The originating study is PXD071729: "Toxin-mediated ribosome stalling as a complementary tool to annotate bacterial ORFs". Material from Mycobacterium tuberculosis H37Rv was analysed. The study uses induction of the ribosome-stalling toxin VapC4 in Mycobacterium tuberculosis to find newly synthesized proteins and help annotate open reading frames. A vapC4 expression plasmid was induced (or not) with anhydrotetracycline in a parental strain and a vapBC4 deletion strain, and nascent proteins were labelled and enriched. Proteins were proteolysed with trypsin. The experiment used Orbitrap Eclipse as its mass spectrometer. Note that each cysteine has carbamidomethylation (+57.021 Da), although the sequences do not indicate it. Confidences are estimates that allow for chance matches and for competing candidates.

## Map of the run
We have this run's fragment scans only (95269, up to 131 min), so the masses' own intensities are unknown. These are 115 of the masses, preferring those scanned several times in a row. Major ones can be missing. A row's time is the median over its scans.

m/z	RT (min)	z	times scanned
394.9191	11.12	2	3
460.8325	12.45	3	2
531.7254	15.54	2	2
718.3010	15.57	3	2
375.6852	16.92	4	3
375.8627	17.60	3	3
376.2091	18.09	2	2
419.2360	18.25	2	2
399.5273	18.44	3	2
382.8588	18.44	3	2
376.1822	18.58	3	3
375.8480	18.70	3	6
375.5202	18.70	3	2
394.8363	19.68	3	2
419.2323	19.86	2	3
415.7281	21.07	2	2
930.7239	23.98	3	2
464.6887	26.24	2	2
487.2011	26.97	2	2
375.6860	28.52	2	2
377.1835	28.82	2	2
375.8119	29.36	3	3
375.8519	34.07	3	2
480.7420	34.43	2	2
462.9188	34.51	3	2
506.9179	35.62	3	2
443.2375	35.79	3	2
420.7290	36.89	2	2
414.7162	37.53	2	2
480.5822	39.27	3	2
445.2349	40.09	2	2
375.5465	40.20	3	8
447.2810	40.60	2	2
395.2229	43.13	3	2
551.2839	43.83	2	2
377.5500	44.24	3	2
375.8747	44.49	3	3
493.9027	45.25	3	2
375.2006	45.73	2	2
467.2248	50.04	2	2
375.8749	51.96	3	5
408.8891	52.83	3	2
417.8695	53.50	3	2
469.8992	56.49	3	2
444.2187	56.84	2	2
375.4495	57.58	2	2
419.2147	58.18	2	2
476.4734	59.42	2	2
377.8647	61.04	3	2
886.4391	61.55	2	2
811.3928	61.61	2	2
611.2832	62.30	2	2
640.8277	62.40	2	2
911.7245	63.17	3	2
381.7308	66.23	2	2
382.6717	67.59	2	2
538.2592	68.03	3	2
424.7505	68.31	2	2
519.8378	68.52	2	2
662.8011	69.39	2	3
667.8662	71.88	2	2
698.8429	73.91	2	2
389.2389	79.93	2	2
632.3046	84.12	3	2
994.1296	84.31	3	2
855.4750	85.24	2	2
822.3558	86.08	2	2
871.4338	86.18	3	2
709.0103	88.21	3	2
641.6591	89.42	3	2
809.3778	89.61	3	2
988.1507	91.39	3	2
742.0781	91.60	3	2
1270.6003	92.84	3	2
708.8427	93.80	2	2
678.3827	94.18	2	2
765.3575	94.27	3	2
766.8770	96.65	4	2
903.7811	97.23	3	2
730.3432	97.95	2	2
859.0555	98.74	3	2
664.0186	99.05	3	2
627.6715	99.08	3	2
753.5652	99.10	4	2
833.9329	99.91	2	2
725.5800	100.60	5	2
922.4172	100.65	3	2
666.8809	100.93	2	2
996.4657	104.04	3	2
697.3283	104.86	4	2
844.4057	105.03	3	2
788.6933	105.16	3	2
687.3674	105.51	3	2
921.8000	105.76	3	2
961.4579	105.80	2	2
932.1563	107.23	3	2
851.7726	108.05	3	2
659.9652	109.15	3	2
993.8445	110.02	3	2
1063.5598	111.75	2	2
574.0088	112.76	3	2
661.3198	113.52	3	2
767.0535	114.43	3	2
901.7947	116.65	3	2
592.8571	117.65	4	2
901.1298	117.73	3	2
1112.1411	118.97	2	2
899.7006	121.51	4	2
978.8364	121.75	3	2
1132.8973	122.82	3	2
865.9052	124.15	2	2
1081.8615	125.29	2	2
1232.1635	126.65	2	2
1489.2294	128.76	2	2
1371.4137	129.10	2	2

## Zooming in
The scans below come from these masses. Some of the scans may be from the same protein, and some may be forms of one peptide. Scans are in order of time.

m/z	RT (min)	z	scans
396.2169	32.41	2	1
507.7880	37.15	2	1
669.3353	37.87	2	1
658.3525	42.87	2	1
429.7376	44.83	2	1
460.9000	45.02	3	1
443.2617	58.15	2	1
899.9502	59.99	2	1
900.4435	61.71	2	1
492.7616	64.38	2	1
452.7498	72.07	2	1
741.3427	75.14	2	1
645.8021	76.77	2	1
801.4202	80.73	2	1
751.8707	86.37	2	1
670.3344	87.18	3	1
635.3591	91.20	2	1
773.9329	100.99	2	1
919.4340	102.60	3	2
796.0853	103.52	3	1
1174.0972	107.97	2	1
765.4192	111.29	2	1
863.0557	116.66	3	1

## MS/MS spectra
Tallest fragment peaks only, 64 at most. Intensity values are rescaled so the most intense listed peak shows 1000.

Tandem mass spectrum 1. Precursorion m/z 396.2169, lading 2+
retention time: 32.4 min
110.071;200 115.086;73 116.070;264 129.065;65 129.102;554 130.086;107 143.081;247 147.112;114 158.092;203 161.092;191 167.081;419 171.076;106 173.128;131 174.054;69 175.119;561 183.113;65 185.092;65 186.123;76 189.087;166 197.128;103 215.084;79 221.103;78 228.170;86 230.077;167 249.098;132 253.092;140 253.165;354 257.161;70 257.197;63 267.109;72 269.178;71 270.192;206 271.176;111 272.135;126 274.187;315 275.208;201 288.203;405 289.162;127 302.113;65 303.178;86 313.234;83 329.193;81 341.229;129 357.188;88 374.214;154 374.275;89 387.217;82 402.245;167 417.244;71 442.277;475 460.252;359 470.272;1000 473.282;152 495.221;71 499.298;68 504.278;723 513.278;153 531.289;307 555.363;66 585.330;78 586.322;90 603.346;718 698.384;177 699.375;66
Best match: STVSELR [99%]
Ion assignments: {"504.278": "y(4)", "603.346": "y(5)", "175.119": "y(1)", "288.203": "y(2)", "158.092": "y(1)-NH3", "161.092": "a(2)", "189.087": "b(2)", "271.176": "y(2)-NH3", "171.076": "b(2)-H2O", "586.322": "y(5)-NH3", "585.330": "y(5)-H2O", "417.244": "y(3)"}
Probably mixed in: LRAEIDNVKK (3+), giving y(1) 147.112, b(2) 270.192, y(2) 275.208, b(3) 341.229, y(3) 374.275, b(4) 470.272, b(6) 698.384

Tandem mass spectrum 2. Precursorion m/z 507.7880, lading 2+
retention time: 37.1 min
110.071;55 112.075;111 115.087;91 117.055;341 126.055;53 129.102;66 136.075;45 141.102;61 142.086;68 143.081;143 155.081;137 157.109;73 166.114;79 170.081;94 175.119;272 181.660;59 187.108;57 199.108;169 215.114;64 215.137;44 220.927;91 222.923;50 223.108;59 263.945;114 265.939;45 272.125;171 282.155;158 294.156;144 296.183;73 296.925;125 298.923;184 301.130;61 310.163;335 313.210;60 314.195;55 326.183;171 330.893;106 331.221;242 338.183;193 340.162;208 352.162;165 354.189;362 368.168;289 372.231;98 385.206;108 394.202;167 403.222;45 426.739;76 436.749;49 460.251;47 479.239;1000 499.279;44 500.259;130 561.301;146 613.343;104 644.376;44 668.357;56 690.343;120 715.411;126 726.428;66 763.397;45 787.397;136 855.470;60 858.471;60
Best match: AAELLADRR [99%]
Ion assignments: {"175.119": "y(1)", "331.221": "y(2)", "272.125": "b(3)", "143.081": "b(2)", "500.259": "y(4)-NH3", "385.206": "b(4)", "613.343": "y(5)-NH3", "372.231": "y(6)++", "115.087": "a(2)", "157.109": "y(1)-H2O", "726.428": "y(6)-NH3", "313.210": "y(2)-H2O", "855.470": "y(7)-NH3", "314.195": "y(2)-NH3", "436.749": "y(7)++", "499.279": "prec-NH3++"}

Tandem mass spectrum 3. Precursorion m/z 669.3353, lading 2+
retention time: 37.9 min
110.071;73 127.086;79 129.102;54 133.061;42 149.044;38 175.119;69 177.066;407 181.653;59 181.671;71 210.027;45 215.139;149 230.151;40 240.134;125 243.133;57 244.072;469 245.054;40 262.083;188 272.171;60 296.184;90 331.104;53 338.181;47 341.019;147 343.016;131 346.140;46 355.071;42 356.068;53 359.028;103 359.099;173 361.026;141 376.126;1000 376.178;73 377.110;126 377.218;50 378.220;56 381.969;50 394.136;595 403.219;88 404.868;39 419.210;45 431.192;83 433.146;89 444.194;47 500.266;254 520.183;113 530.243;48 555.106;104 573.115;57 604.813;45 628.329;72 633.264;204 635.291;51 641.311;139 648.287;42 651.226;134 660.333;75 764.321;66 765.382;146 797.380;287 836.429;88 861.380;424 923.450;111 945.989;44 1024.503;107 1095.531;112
Best match: ELATSAHQPMPR [99%]
Ion assignments: {"500.266": "y(4)", "215.139": "a(2)", "765.382": "y(6)", "1095.531": "y(10)", "923.450": "y(8)", "1024.503": "y(9)", "403.219": "y(3)", "836.429": "y(7)", "660.333": "prec-H2O++", "110.071": "imm H", "628.329": "y(5)", "175.119": "y(1)", "272.171": "y(2)", "243.133": "b(2)", "604.813": "y(11)++"}

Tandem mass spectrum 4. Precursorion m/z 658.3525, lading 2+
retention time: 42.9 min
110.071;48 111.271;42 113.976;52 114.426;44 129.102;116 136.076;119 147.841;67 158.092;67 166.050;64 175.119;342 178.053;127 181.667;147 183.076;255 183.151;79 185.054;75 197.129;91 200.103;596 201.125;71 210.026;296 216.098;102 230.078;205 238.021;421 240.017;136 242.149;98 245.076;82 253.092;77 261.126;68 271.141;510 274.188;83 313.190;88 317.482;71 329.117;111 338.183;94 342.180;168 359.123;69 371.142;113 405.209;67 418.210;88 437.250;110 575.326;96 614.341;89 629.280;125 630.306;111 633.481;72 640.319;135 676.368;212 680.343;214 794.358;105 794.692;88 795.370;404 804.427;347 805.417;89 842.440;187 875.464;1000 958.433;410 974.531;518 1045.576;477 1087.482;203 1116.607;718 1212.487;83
Best match: AQAAVAQTGLTER [99%]
Ion assignments: {"875.464": "y(8)", "1116.607": "y(11)", "200.103": "b(2)", "974.531": "y(9)", "271.141": "b(3)", "1045.576": "y(10)", "804.427": "y(7)", "175.119": "y(1)", "183.076": "b(2)-NH3", "676.368": "y(6)", "342.180": "b(4)", "242.149": "int. AAV", "575.326": "y(5)", "313.190": "int. AAVA", "405.209": "y(3)", "158.092": "y(1)-NH3"}

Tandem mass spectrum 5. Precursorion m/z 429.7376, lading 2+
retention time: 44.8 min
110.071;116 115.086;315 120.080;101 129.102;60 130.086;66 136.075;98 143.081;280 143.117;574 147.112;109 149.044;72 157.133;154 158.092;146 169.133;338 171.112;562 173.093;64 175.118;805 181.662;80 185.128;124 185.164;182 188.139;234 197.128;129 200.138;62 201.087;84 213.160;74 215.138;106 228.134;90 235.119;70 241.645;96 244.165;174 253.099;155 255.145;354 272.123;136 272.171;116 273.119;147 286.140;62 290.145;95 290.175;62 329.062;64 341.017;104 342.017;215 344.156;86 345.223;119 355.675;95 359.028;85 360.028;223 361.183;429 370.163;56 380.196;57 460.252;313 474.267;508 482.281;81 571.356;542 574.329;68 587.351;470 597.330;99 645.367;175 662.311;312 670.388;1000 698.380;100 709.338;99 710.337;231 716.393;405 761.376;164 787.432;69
Relative to scan 2, this peptide measures about 156.10 Da lighter. The peaks in common include scan 2's b(2), b(3) and y(1).
Best match: AAELLADR [99%]
Ion assignments: {"175.118": "y(1)", "474.267": "y(4)", "587.351": "y(5)", "361.183": "y(3)", "716.393": "y(6)", "115.086": "a(2)", "143.081": "b(2)", "273.119": "y(2)-NH3", "158.092": "y(1)-NH3", "272.123": "b(3)", "698.380": "y(6)-H2O", "290.145": "y(2)", "344.156": "y(3)-NH3", "787.432": "y(7)"}

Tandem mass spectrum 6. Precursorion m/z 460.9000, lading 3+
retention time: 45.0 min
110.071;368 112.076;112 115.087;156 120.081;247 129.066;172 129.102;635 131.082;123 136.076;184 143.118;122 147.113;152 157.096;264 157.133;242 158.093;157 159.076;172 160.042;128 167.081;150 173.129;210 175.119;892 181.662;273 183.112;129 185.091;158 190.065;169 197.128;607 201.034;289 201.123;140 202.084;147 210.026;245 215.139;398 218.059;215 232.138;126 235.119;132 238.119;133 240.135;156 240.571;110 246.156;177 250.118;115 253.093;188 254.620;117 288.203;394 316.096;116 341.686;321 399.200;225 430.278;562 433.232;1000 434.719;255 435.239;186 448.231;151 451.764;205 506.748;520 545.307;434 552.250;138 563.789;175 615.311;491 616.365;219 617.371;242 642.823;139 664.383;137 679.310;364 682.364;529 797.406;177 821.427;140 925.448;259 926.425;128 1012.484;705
Best match: PSALSGADHDALAR [99%]
Ion assignments: {"175.119": "y(1)", "1012.484": "y(10)", "430.278": "y(4)", "682.364": "y(6)", "506.748": "y(10)++", "545.307": "y(5)", "110.071": "imm H", "341.686": "y(6)++", "157.096": "a(2)", "925.448": "y(9)", "434.719": "y(8)++", "399.200": "y(7)++", "246.156": "y(2)", "185.091": "b(2)", "158.093": "y(1)-NH3", "167.081": "b(2)-H2O", "238.119": "b(3)-H2O"}

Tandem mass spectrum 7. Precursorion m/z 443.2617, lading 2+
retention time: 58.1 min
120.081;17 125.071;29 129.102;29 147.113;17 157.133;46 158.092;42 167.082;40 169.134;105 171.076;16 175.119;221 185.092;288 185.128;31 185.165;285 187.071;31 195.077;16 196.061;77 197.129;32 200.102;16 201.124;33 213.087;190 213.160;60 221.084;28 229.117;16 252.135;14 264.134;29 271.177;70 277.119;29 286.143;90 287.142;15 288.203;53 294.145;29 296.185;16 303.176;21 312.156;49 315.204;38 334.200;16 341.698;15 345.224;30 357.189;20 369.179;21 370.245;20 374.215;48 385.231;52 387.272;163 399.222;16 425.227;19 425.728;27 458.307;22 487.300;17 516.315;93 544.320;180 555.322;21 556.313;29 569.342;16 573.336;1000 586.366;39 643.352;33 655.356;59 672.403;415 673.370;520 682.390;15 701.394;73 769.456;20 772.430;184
Best match: LADQLGLR [99%]
Ion assignments: {"175.119": "y(1)", "772.430": "y(7)", "701.394": "y(6)", "271.177": "y(2)-NH3", "288.203": "y(2)", "157.133": "a(2)", "158.092": "y(1)-NH3", "586.366": "y(5)", "185.128": "b(2)", "345.224": "y(3)", "458.307": "y(4)", "569.342": "y(5)-NH3"}
Probably mixed in: DPVGEVLR (2+), giving b(2) 213.087, b(3) 312.156, b(4) 369.179, y(3) 387.272, y(4) 516.315, y(5) 573.336, y(6) 672.403, y(7) 769.456

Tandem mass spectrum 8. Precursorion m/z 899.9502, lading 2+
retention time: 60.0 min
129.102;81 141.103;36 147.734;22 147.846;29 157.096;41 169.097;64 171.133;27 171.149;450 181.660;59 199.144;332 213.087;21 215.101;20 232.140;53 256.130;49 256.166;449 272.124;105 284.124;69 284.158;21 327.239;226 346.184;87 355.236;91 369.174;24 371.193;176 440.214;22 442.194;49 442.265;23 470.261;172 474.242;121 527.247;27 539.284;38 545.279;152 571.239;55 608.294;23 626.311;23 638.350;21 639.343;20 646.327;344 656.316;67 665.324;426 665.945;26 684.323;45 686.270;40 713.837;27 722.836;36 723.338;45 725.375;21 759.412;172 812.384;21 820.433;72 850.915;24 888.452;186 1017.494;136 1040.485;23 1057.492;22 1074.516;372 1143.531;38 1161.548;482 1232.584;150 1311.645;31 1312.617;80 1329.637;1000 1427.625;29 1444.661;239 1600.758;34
Best match: VVGVDPASGEEITAQNGR [99%]
Ion assignments: {"1329.637": "y(13)", "1161.548": "y(11)", "171.149": "a(2)", "256.166": "b(3)", "665.324": "y(13)++", "1074.516": "y(10)", "646.327": "y(6)", "199.144": "b(2)", "1444.661": "y(14)", "327.239": "a(4)", "888.452": "y(8)", "371.193": "int. VGVD", "470.261": "b(5)", "759.412": "y(7)", "545.279": "y(5)", "1232.584": "y(12)", "1017.494": "y(9)", "474.242": "y(4)", "272.124": "int. GVD", "355.236": "b(4)", "346.184": "y(3)", "129.102": "int. VG-CO", "1312.617": "y(13)-NH3", "284.124": "int. DPA", "656.316": "y(13)-H2O++", "169.097": "int. PA", "571.239": "int. PASGEE", "232.140": "y(2)", "256.130": "int. PAS", "442.194": "int. PASGE", "723.338": "y(14)++ iso1", "157.096": "int. VG", "1143.531": "y(11)-H2O", "722.836": "y(14)++", "141.103": "int. PA-CO", "1600.758": "y(16)", "713.837": "y(14)-H2O++", "369.174": "int. GVDP", "442.265": "a(5)", "1040.485": "b(11)", "1057.492": "y(10)-NH3", "638.350": "b(7)", "213.087": "int. DP", "215.101": "int. VD"}

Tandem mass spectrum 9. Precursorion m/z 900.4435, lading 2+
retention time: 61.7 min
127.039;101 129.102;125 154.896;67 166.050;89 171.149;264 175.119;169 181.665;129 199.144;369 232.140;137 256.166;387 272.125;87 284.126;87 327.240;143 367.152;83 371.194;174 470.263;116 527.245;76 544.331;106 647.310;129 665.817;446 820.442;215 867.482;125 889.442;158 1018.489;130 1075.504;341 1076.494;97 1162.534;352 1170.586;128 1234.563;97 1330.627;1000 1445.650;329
Compared with scan 8, this peptide measures about 0.99 Da heavier. Recurring here: that scan's b(2), b(3), b(5) and y(2). Moved by the same mass: that scan's y(6) to 647.310, y(8) to 889.442, y(9) to 1018.489, y(10) to 1075.504, y(11) to 1162.534.
Best match: VVGVDPASGEEITAQN(+0.98)GR [98%]
Ion assignments: {"1330.627": "y(13)", "665.817": "y(13)++", "256.166": "b(3)", "199.144": "b(2)", "1162.534": "y(11)", "1075.504": "y(10)", "1445.650": "y(14)", "171.149": "a(2)", "371.194": "int. VGVD", "175.119": "y(1)", "889.442": "y(8)", "232.140": "y(2)", "1018.489": "y(9)", "647.310": "y(6)", "470.263": "b(5)", "284.126": "int. DPA", "272.125": "int. GVD"}

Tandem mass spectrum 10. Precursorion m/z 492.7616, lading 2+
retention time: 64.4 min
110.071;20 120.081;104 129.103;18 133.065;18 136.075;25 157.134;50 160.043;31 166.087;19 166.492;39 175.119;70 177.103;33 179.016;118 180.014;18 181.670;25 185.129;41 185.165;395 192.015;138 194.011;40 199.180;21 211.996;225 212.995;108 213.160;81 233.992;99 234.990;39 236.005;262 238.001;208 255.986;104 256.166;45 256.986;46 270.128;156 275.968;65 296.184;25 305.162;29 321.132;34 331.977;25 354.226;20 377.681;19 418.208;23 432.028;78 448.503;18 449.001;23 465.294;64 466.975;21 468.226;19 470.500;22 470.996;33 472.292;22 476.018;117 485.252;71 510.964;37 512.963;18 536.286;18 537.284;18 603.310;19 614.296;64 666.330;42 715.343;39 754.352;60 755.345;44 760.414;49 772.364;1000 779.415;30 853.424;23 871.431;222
Best match: IVGTEYFR [99%]
Ion assignments: {"772.364": "y(6)", "185.165": "a(2)", "871.431": "y(7)", "120.081": "imm F", "213.160": "b(2)", "485.252": "y(3)", "175.119": "y(1)", "614.296": "y(4)", "754.352": "y(6)-H2O", "755.345": "y(6)-NH3", "715.343": "y(5)", "305.162": "y(2)-NH3", "136.075": "imm Y", "853.424": "y(7)-H2O", "377.681": "y(6)-H2O++", "468.226": "y(3)-NH3"}

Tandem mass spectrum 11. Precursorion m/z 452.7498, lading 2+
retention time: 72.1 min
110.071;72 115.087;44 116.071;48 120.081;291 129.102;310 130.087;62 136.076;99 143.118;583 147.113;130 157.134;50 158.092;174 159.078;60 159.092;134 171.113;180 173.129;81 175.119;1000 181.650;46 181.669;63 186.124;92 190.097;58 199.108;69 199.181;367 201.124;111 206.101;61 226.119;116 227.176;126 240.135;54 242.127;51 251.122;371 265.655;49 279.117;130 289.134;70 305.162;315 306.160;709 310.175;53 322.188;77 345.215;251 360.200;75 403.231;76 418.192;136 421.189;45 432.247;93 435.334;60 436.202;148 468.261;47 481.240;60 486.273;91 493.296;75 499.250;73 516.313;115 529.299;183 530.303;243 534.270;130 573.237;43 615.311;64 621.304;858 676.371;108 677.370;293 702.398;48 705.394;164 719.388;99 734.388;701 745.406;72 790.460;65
Best match: AVISLDMR [99%]
Ion assignments: {"175.119": "y(1)", "621.304": "y(5)", "306.160": "y(2)", "734.388": "y(6)", "143.118": "a(2)", "171.113": "b(2)", "158.092": "y(1)-NH3", "534.270": "y(4)", "201.124": "int. IS", "173.129": "int. IS-CO", "289.134": "y(2)-NH3", "421.189": "y(3)"}
Probably mixed in: LLFPSPTK (2+), giving y(1) 147.113, b(2) 227.176, y(3) 345.215, y(4) 432.247, y(5) 529.299, y(6) 676.371

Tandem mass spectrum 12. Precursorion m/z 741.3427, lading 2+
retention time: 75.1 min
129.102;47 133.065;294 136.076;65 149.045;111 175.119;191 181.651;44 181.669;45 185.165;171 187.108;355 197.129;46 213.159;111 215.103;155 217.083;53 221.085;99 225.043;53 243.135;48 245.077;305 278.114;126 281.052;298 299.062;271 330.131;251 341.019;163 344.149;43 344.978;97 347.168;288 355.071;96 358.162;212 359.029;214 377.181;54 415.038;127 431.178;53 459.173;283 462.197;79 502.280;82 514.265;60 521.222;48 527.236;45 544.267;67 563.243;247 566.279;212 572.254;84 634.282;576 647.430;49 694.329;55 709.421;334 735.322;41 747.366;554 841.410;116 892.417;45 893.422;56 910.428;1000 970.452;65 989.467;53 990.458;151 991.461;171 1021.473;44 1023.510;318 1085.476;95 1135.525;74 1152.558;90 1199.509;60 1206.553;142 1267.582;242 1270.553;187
Best match: DVDELYLATDGDR [99%]
Ion assignments: {"910.428": "y(8)", "634.282": "y(6)", "747.366": "y(7)", "187.108": "a(2)", "1023.510": "y(9)", "245.077": "int. DE", "347.168": "y(3)", "459.173": "b(4)", "330.131": "b(3)", "563.243": "y(5)", "1267.582": "y(11)", "358.162": "int. DEL", "175.119": "y(1)", "215.103": "b(2)", "1152.558": "y(10)", "572.254": "b(5)", "462.197": "y(4)", "1135.525": "b(10)", "544.267": "a(5)", "136.076": "imm Y", "217.083": "int. TD", "431.178": "a(4)", "521.222": "int. DELY", "243.135": "int. EL", "892.417": "y(8)-H2O", "344.149": "int. VDE", "735.322": "b(6)"}
Probably mixed in: LVANDEFQPM(+15.99)FR (2+), giving b(2) 213.159, y(4) 566.279, y(6) 841.410, y(7) 970.452, y(8) 1085.476, y(10) 1270.553

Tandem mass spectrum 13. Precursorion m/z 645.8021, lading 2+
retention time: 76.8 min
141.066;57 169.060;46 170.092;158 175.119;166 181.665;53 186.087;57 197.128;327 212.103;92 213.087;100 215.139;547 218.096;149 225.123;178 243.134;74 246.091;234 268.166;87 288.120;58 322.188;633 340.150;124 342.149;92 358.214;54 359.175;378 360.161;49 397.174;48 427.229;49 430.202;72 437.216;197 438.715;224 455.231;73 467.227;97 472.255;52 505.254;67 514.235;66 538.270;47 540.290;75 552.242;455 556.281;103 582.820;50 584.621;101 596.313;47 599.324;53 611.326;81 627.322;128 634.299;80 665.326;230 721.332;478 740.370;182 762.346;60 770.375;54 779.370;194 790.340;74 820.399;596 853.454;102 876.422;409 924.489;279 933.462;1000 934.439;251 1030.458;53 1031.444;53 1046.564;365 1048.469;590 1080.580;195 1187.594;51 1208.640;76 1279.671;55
Best match: ELDGPNIDDFR [99%]
Ion assignments: {"322.188": "y(2)", "1048.469": "y(9)", "215.139": "a(2)", "552.242": "y(4)", "876.422": "y(7)", "665.326": "y(5)", "438.715": "y(7)++", "437.216": "y(3)", "779.370": "y(6)", "225.123": "b(2)-H2O", "175.119": "y(1)", "340.150": "b(3)-H2O", "467.227": "y(8)++", "243.134": "b(2)", "430.202": "y(7)-NH3++", "762.346": "y(6)-NH3", "1031.444": "y(9)-NH3", "1030.458": "y(9)-H2O", "397.174": "b(4)-H2O"}
Probably mixed in: ANPDMEAQGVAIEAHLDR (3+), giving b(2) 186.087, y(4) 540.290, y(5) 611.326, y(6) 740.370, y(7) 853.454, y(8) 924.489, y(10) 1080.580, y(11) 1208.640, y(12) 1279.671

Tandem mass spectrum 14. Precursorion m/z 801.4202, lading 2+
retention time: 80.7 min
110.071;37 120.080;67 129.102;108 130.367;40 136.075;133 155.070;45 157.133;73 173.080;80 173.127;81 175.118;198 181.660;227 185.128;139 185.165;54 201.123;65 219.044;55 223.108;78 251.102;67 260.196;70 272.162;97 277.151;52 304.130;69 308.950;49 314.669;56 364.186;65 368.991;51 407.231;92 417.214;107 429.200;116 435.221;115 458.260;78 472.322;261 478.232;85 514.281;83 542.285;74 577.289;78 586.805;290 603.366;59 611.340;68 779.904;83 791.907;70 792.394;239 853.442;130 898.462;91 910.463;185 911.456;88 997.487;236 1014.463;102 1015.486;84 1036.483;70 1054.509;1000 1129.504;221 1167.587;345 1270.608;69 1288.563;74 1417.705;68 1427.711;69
Best match: LASYLGSGYIVESSR [90%]
Ion assignments: {"1054.509": "y(10)", "1167.587": "y(11)", "792.394": "prec-H2O++", "997.487": "y(9)", "175.118": "y(1)", "910.463": "y(8)", "185.128": "b(2)", "136.075": "imm Y", "853.442": "y(7)", "435.221": "b(4)", "417.214": "b(4)-H2O", "272.162": "b(3)", "407.231": "a(4)", "478.232": "y(4)", "577.289": "y(5)", "223.108": "int. SY-CO", "157.133": "a(2)", "1427.711": "b(14)", "1417.705": "y(13)", "251.102": "int. SY", "364.186": "int. SYL"}

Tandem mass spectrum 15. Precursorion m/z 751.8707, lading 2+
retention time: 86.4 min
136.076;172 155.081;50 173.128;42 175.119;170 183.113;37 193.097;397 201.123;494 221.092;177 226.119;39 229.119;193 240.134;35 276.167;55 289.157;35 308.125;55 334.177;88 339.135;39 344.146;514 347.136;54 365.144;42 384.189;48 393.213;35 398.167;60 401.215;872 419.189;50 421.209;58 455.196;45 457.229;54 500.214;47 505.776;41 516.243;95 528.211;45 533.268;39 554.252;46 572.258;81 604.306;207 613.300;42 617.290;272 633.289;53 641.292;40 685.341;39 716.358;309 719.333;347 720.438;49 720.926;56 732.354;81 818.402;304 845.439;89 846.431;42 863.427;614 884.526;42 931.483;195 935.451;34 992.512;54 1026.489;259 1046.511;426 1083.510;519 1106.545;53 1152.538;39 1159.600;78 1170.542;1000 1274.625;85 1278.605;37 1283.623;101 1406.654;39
Best match: DLDIDLVDAQETR [99%]
Ion assignments: {"344.146": "b(3)", "201.123": "a(2)", "1046.511": "y(9)", "719.333": "y(6)", "818.402": "y(7)", "604.306": "y(5)", "931.483": "y(8)", "229.119": "b(2)", "175.119": "y(1)", "516.243": "y(4)-NH3", "1274.625": "y(11)", "572.258": "b(5)", "1159.600": "y(10)", "276.167": "y(2)", "457.229": "b(4)", "554.252": "b(5)-H2O", "685.341": "b(6)", "533.268": "y(4)"}
Probably mixed in: GYISGYFVTDPER (2+), giving b(2) 221.092, b(3) 334.177, y(3) 401.215, b(4) 421.209, y(5) 617.290, b(6) 641.292, y(6) 716.358, y(7) 863.427, y(8) 1026.489, y(9) 1083.510, y(10) 1170.542, y(11) 1283.623

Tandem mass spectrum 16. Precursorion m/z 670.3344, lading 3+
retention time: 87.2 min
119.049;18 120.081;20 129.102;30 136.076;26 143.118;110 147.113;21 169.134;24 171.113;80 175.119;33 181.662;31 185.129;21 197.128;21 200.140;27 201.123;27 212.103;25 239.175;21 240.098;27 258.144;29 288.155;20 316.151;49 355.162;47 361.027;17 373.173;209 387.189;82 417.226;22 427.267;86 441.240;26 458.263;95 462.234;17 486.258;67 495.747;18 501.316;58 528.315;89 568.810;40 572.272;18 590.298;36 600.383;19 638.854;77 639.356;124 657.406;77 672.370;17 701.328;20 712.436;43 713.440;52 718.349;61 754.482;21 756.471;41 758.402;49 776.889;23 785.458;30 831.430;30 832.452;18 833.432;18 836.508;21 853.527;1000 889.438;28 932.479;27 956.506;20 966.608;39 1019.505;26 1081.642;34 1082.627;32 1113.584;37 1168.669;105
Best match: RPYPPFMTSTLQQEASR [90%]
Ion assignments: {"718.349": "y(6)", "758.402": "b(6)", "590.298": "y(5)", "175.119": "y(1)", "831.430": "y(7)", "889.438": "b(7)", "932.479": "y(8)", "1019.505": "y(9)", "136.076": "imm Y", "417.226": "b(3)", "701.328": "y(6)-NH3", "120.081": "imm F", "495.747": "b(8)++", "572.272": "y(5)-H2O", "462.234": "y(4)"}
Probably mixed in: AVSDIPVGVGLGVR (2+), giving b(2) 171.113, b(3) 258.144, b(4) 373.173, b(5) 486.258, y(5) 501.316, y(6) 600.383, y(7) 657.406, y(8) 756.471, y(9) 853.527, y(10) 966.608, y(11) 1081.642, y(12) 1168.669

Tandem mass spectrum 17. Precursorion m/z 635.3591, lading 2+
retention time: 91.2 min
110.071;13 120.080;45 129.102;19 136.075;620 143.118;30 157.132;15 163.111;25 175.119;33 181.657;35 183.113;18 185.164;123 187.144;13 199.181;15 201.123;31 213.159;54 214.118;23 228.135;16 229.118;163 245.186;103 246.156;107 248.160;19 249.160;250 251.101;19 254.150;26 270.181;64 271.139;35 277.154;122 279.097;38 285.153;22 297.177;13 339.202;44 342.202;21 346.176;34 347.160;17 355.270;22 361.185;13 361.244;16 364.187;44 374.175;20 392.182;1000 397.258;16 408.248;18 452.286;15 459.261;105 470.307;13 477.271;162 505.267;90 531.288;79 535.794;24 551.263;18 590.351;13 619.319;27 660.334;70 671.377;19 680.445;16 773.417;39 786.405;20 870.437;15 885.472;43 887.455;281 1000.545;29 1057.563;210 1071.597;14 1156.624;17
Best match: LVGINLEGIDAR [99%]
Ion assignments: {"887.455": "y(8)", "1057.563": "y(10)", "185.164": "a(2)", "246.156": "y(2)", "531.288": "y(5)", "660.334": "y(6)", "270.181": "b(3)", "213.159": "b(2)", "773.417": "y(7)", "175.119": "y(1)", "1000.545": "y(9)", "285.153": "int. GIN", "1156.624": "y(11)", "870.437": "y(8)-NH3", "361.185": "y(3)"}
Probably mixed in: VNGITDYFLTK (2+), giving b(2) 214.118, y(2) 248.160, b(3) 271.139, y(3) 361.244, y(5) 671.377, y(6) 786.405

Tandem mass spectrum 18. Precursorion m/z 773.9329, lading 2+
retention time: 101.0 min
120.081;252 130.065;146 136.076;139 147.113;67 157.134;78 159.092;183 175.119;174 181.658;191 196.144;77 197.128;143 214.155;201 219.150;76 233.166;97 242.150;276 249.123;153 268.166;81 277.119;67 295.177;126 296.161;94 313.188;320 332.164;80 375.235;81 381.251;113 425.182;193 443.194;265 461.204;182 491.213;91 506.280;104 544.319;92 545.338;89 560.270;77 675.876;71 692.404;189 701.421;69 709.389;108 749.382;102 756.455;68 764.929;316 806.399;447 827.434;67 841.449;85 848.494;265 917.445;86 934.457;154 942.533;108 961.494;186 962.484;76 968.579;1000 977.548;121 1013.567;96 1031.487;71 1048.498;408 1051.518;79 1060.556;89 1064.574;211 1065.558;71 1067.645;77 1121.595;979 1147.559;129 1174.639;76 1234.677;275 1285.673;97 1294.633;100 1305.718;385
Best match: QLAIGSEGVFGVITR [98%]
Ion assignments: {"1121.595": "y(11)", "1305.718": "y(13)", "313.188": "b(3)", "764.929": "prec-H2O++", "242.150": "b(2)", "1234.677": "y(12)", "848.494": "y(8)", "120.081": "imm F", "1064.574": "y(10)", "214.155": "a(2)", "692.404": "y(6)", "175.119": "y(1)", "295.177": "b(3)-H2O", "977.548": "y(9)", "296.161": "b(3)-NH3", "545.338": "y(5)"}
Probably mixed in: LSSPVTQNVTFVNQGGWMLSR (3+), giving y(3) 375.235, y(4) 506.280, y(7) 806.399, y(8) 934.457, y(9) 1048.498, y(11) 1294.633

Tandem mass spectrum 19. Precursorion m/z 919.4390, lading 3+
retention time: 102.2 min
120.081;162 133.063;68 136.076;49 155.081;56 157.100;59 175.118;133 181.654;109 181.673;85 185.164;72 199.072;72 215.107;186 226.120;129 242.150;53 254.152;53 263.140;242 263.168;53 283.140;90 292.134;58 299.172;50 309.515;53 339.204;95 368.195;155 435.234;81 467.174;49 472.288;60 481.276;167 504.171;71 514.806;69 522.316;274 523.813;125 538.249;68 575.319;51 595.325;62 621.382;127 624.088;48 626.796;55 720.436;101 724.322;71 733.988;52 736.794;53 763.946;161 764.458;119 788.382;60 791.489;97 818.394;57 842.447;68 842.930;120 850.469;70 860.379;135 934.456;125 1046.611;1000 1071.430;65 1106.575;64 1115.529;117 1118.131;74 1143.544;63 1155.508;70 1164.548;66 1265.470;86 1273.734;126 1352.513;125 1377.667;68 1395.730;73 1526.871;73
Best match: unidentified

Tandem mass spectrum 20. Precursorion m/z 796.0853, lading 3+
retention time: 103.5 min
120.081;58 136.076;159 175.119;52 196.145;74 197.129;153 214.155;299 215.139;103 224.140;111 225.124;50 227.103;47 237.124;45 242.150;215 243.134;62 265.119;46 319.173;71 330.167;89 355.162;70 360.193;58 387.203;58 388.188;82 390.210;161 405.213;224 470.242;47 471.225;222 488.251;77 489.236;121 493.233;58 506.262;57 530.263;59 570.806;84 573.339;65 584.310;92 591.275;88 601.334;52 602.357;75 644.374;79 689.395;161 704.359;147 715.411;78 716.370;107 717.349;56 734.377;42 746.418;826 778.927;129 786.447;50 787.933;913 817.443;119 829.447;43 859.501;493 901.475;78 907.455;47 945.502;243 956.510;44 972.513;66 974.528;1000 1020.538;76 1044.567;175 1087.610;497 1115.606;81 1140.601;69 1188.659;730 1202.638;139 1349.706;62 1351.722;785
Best match: FGPYVTEILPEPAADAAAAAQGVK [90%]
Ion assignments: {"787.933": "y(17)-H2O++", "136.076": "imm Y", "570.806": "y(13)++", "644.374": "y(7)", "901.475": "y(10)", "715.411": "y(8)", "1020.538": "b(9)", "1140.601": "y(13)", "972.513": "y(11)", "573.339": "y(6)", "120.081": "imm F", "786.447": "y(9)", "907.455": "b(8)"}
Probably mixed in: QLYTLDLGSLVAGSR (2+), giving y(1) 175.119, b(2) 242.150, y(3) 319.173, y(4) 390.210, b(3) 405.213, b(4) 506.262, y(7) 689.395, b(6) 734.377, y(8) 746.418, y(9) 859.501, y(10) 974.528, y(11) 1087.610, y(12) 1188.659, y(13) 1351.722

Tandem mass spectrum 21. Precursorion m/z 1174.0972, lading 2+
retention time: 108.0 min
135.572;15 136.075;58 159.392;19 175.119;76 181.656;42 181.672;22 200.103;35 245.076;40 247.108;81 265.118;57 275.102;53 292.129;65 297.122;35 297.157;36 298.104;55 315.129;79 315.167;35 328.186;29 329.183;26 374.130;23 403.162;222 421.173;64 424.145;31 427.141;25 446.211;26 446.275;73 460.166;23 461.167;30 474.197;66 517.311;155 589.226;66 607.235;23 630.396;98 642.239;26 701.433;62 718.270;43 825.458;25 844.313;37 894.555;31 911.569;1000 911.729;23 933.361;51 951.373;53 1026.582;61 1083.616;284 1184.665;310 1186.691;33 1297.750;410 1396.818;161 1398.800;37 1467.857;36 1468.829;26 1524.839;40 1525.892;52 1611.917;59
Best match: EYQADESGAVLTGDPLALASALR [99%]
Ion assignments: {"911.569": "y(9)", "1297.750": "y(13)", "1184.665": "y(12)", "1083.616": "y(11)", "403.162": "b(3)-H2O", "1396.818": "y(14)", "517.311": "y(5)", "630.396": "y(6)", "315.129": "int. QAD", "175.119": "y(1)", "446.275": "y(4)", "589.226": "b(5)-H2O", "474.197": "b(4)-H2O", "292.129": "int. YQ", "421.173": "b(3)", "701.433": "y(7)", "1611.917": "y(17)", "136.075": "imm Y", "265.118": "a(2)", "951.373": "b(9)", "275.102": "b(2)-H2O", "933.361": "b(9)-H2O", "718.270": "b(6)-H2O", "245.076": "int. DE", "1467.857": "y(15)", "315.167": "int. SGAV", "200.103": "int. QA", "607.235": "b(5)"}

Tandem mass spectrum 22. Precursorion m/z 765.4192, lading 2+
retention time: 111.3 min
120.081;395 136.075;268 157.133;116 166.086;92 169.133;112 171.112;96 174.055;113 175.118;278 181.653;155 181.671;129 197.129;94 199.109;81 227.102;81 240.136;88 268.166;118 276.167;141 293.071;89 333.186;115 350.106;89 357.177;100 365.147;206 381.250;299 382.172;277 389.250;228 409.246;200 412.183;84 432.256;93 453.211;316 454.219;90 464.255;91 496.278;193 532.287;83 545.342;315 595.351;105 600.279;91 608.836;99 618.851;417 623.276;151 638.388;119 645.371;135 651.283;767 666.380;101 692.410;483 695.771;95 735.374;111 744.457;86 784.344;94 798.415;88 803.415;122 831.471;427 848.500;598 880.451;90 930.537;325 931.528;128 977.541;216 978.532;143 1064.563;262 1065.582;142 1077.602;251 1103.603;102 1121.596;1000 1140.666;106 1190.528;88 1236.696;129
Compared with scan 18, this peptide measures about 17.03 Da lighter. The peaks in common include that scan's y(1), y(5), y(6), y(8), y(9), y(10) and y(11).
Best match: (-17.03)-QLAIGSEGVFGVITR [99%]
Ion assignments: {"1121.596": "y(11)", "848.500": "y(8)", "692.410": "y(6)", "831.471": "y(8)-NH3", "120.081": "imm F", "545.342": "y(5)", "381.250": "a(4)", "175.118": "y(1)", "1064.563": "y(10)", "389.250": "y(3)", "977.541": "y(9)", "409.246": "b(4)", "276.167": "y(2)", "268.166": "a(3)", "608.836": "y(12)-H2O++", "171.112": "int. IG", "197.129": "a(2)"}

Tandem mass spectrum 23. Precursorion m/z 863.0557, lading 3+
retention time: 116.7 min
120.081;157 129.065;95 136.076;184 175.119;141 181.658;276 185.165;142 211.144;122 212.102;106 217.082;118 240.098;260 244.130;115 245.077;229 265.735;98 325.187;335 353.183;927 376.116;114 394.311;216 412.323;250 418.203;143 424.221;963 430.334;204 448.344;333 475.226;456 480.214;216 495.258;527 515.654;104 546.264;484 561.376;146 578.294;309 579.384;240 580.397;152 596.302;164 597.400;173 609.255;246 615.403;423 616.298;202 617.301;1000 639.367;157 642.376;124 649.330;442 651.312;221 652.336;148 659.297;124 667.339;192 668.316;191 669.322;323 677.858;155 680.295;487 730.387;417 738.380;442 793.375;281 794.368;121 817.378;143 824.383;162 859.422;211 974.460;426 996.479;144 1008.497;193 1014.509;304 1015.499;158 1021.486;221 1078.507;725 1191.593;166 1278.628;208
Best match: LVDYDFTAAMEDELDEIAAGNER [90%]
Ion assignments: {"617.301": "y(6)", "546.264": "y(5)", "475.226": "y(4)", "974.460": "y(9)", "730.387": "y(7)", "859.422": "y(8)", "136.076": "imm Y", "120.081": "imm F", "996.479": "b(9)", "418.203": "y(3)", "185.165": "a(2)", "175.119": "y(1)", "244.130": "int. TAA", "376.116": "int. MED"}

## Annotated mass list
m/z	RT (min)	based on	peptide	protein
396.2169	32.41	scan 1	STVSELR	topA
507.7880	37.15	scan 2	AAELLADRR	topA
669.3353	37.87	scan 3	ELATSAHQPMPR	htpX
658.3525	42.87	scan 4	AQAAVAQTGLTER	Possible transferase (O69696)
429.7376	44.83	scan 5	AAELLADR	topA
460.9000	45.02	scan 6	PSALSGADHDALAR	FAD-binding oxidoreductase (A0A045JN46)
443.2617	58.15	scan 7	LADQLGLR	Possible transferase (O69696)
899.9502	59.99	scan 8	VVGVDPASGEEITAQNGR	topA
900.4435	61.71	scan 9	VVGVDPASGEEITAQN(+0.98)GR	topA
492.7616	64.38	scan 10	IVGTEYFR	FAD-binding oxidoreductase (A0A045JN46)
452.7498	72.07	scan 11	AVISLDMR	FAD-binding oxidoreductase (A0A045JN46)
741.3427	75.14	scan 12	DVDELYLATDGDR	topA
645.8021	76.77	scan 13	ELDGPNIDDFR	topA
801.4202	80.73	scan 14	LASYLGSGYIVESSR	topA
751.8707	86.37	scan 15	DLDIDLVDAQETR	topA
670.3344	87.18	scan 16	RPYPPFMTSTLQQEASR	topA
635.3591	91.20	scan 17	LVGINLEGIDAR	topA
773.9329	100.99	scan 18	QLAIGSEGVFGVITR	FAD-binding oxidoreductase (A0A045JN46)
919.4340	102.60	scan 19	unassigned	-
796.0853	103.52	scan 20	FGPYVTEILPEPAADAAAAAQGVK	topA
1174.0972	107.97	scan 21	EYQADESGAVLTGDPLALASALR	htpX
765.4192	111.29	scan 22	(-17.03)-QLAIGSEGVFGVITR	FAD-binding oxidoreductase (A0A045JN46)
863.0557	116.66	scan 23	LVDYDFTAAMEDELDEIAAGNER	topA

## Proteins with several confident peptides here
- Scans 1, 2, 5, 8, 9, 12, 13, 14, 15, 16, 17, 20 and 23: 12 peptides of DNA topoisomerase 1 (topA, P9WG49). These scans cover residues 32-46, 91-97, 102-114, 155-167, 302-318, 408-418, 577-599, 628-639, 728-751, 789-806 and 901-909 of its 934 residues.
- Scans 3 and 21: 2 peptides of Protease HtpX homolog (htpX, P9WHS5). These scans cover residues 80-91 and 206-228 of its 286 residues.
- Scans 4 and 7: 2 peptides of Possible transferase (Rv3729, O69696). These scans cover residues 550-557 and 600-612 of its 776 residues.
- Scans 6, 10, 11, 18 and 22: 4 peptides of FAD-binding oxidoreductase (A4S10_02372, A0A045JN46). These scans cover residues 46-67, 148-155 and 255-269 of its 529 residues.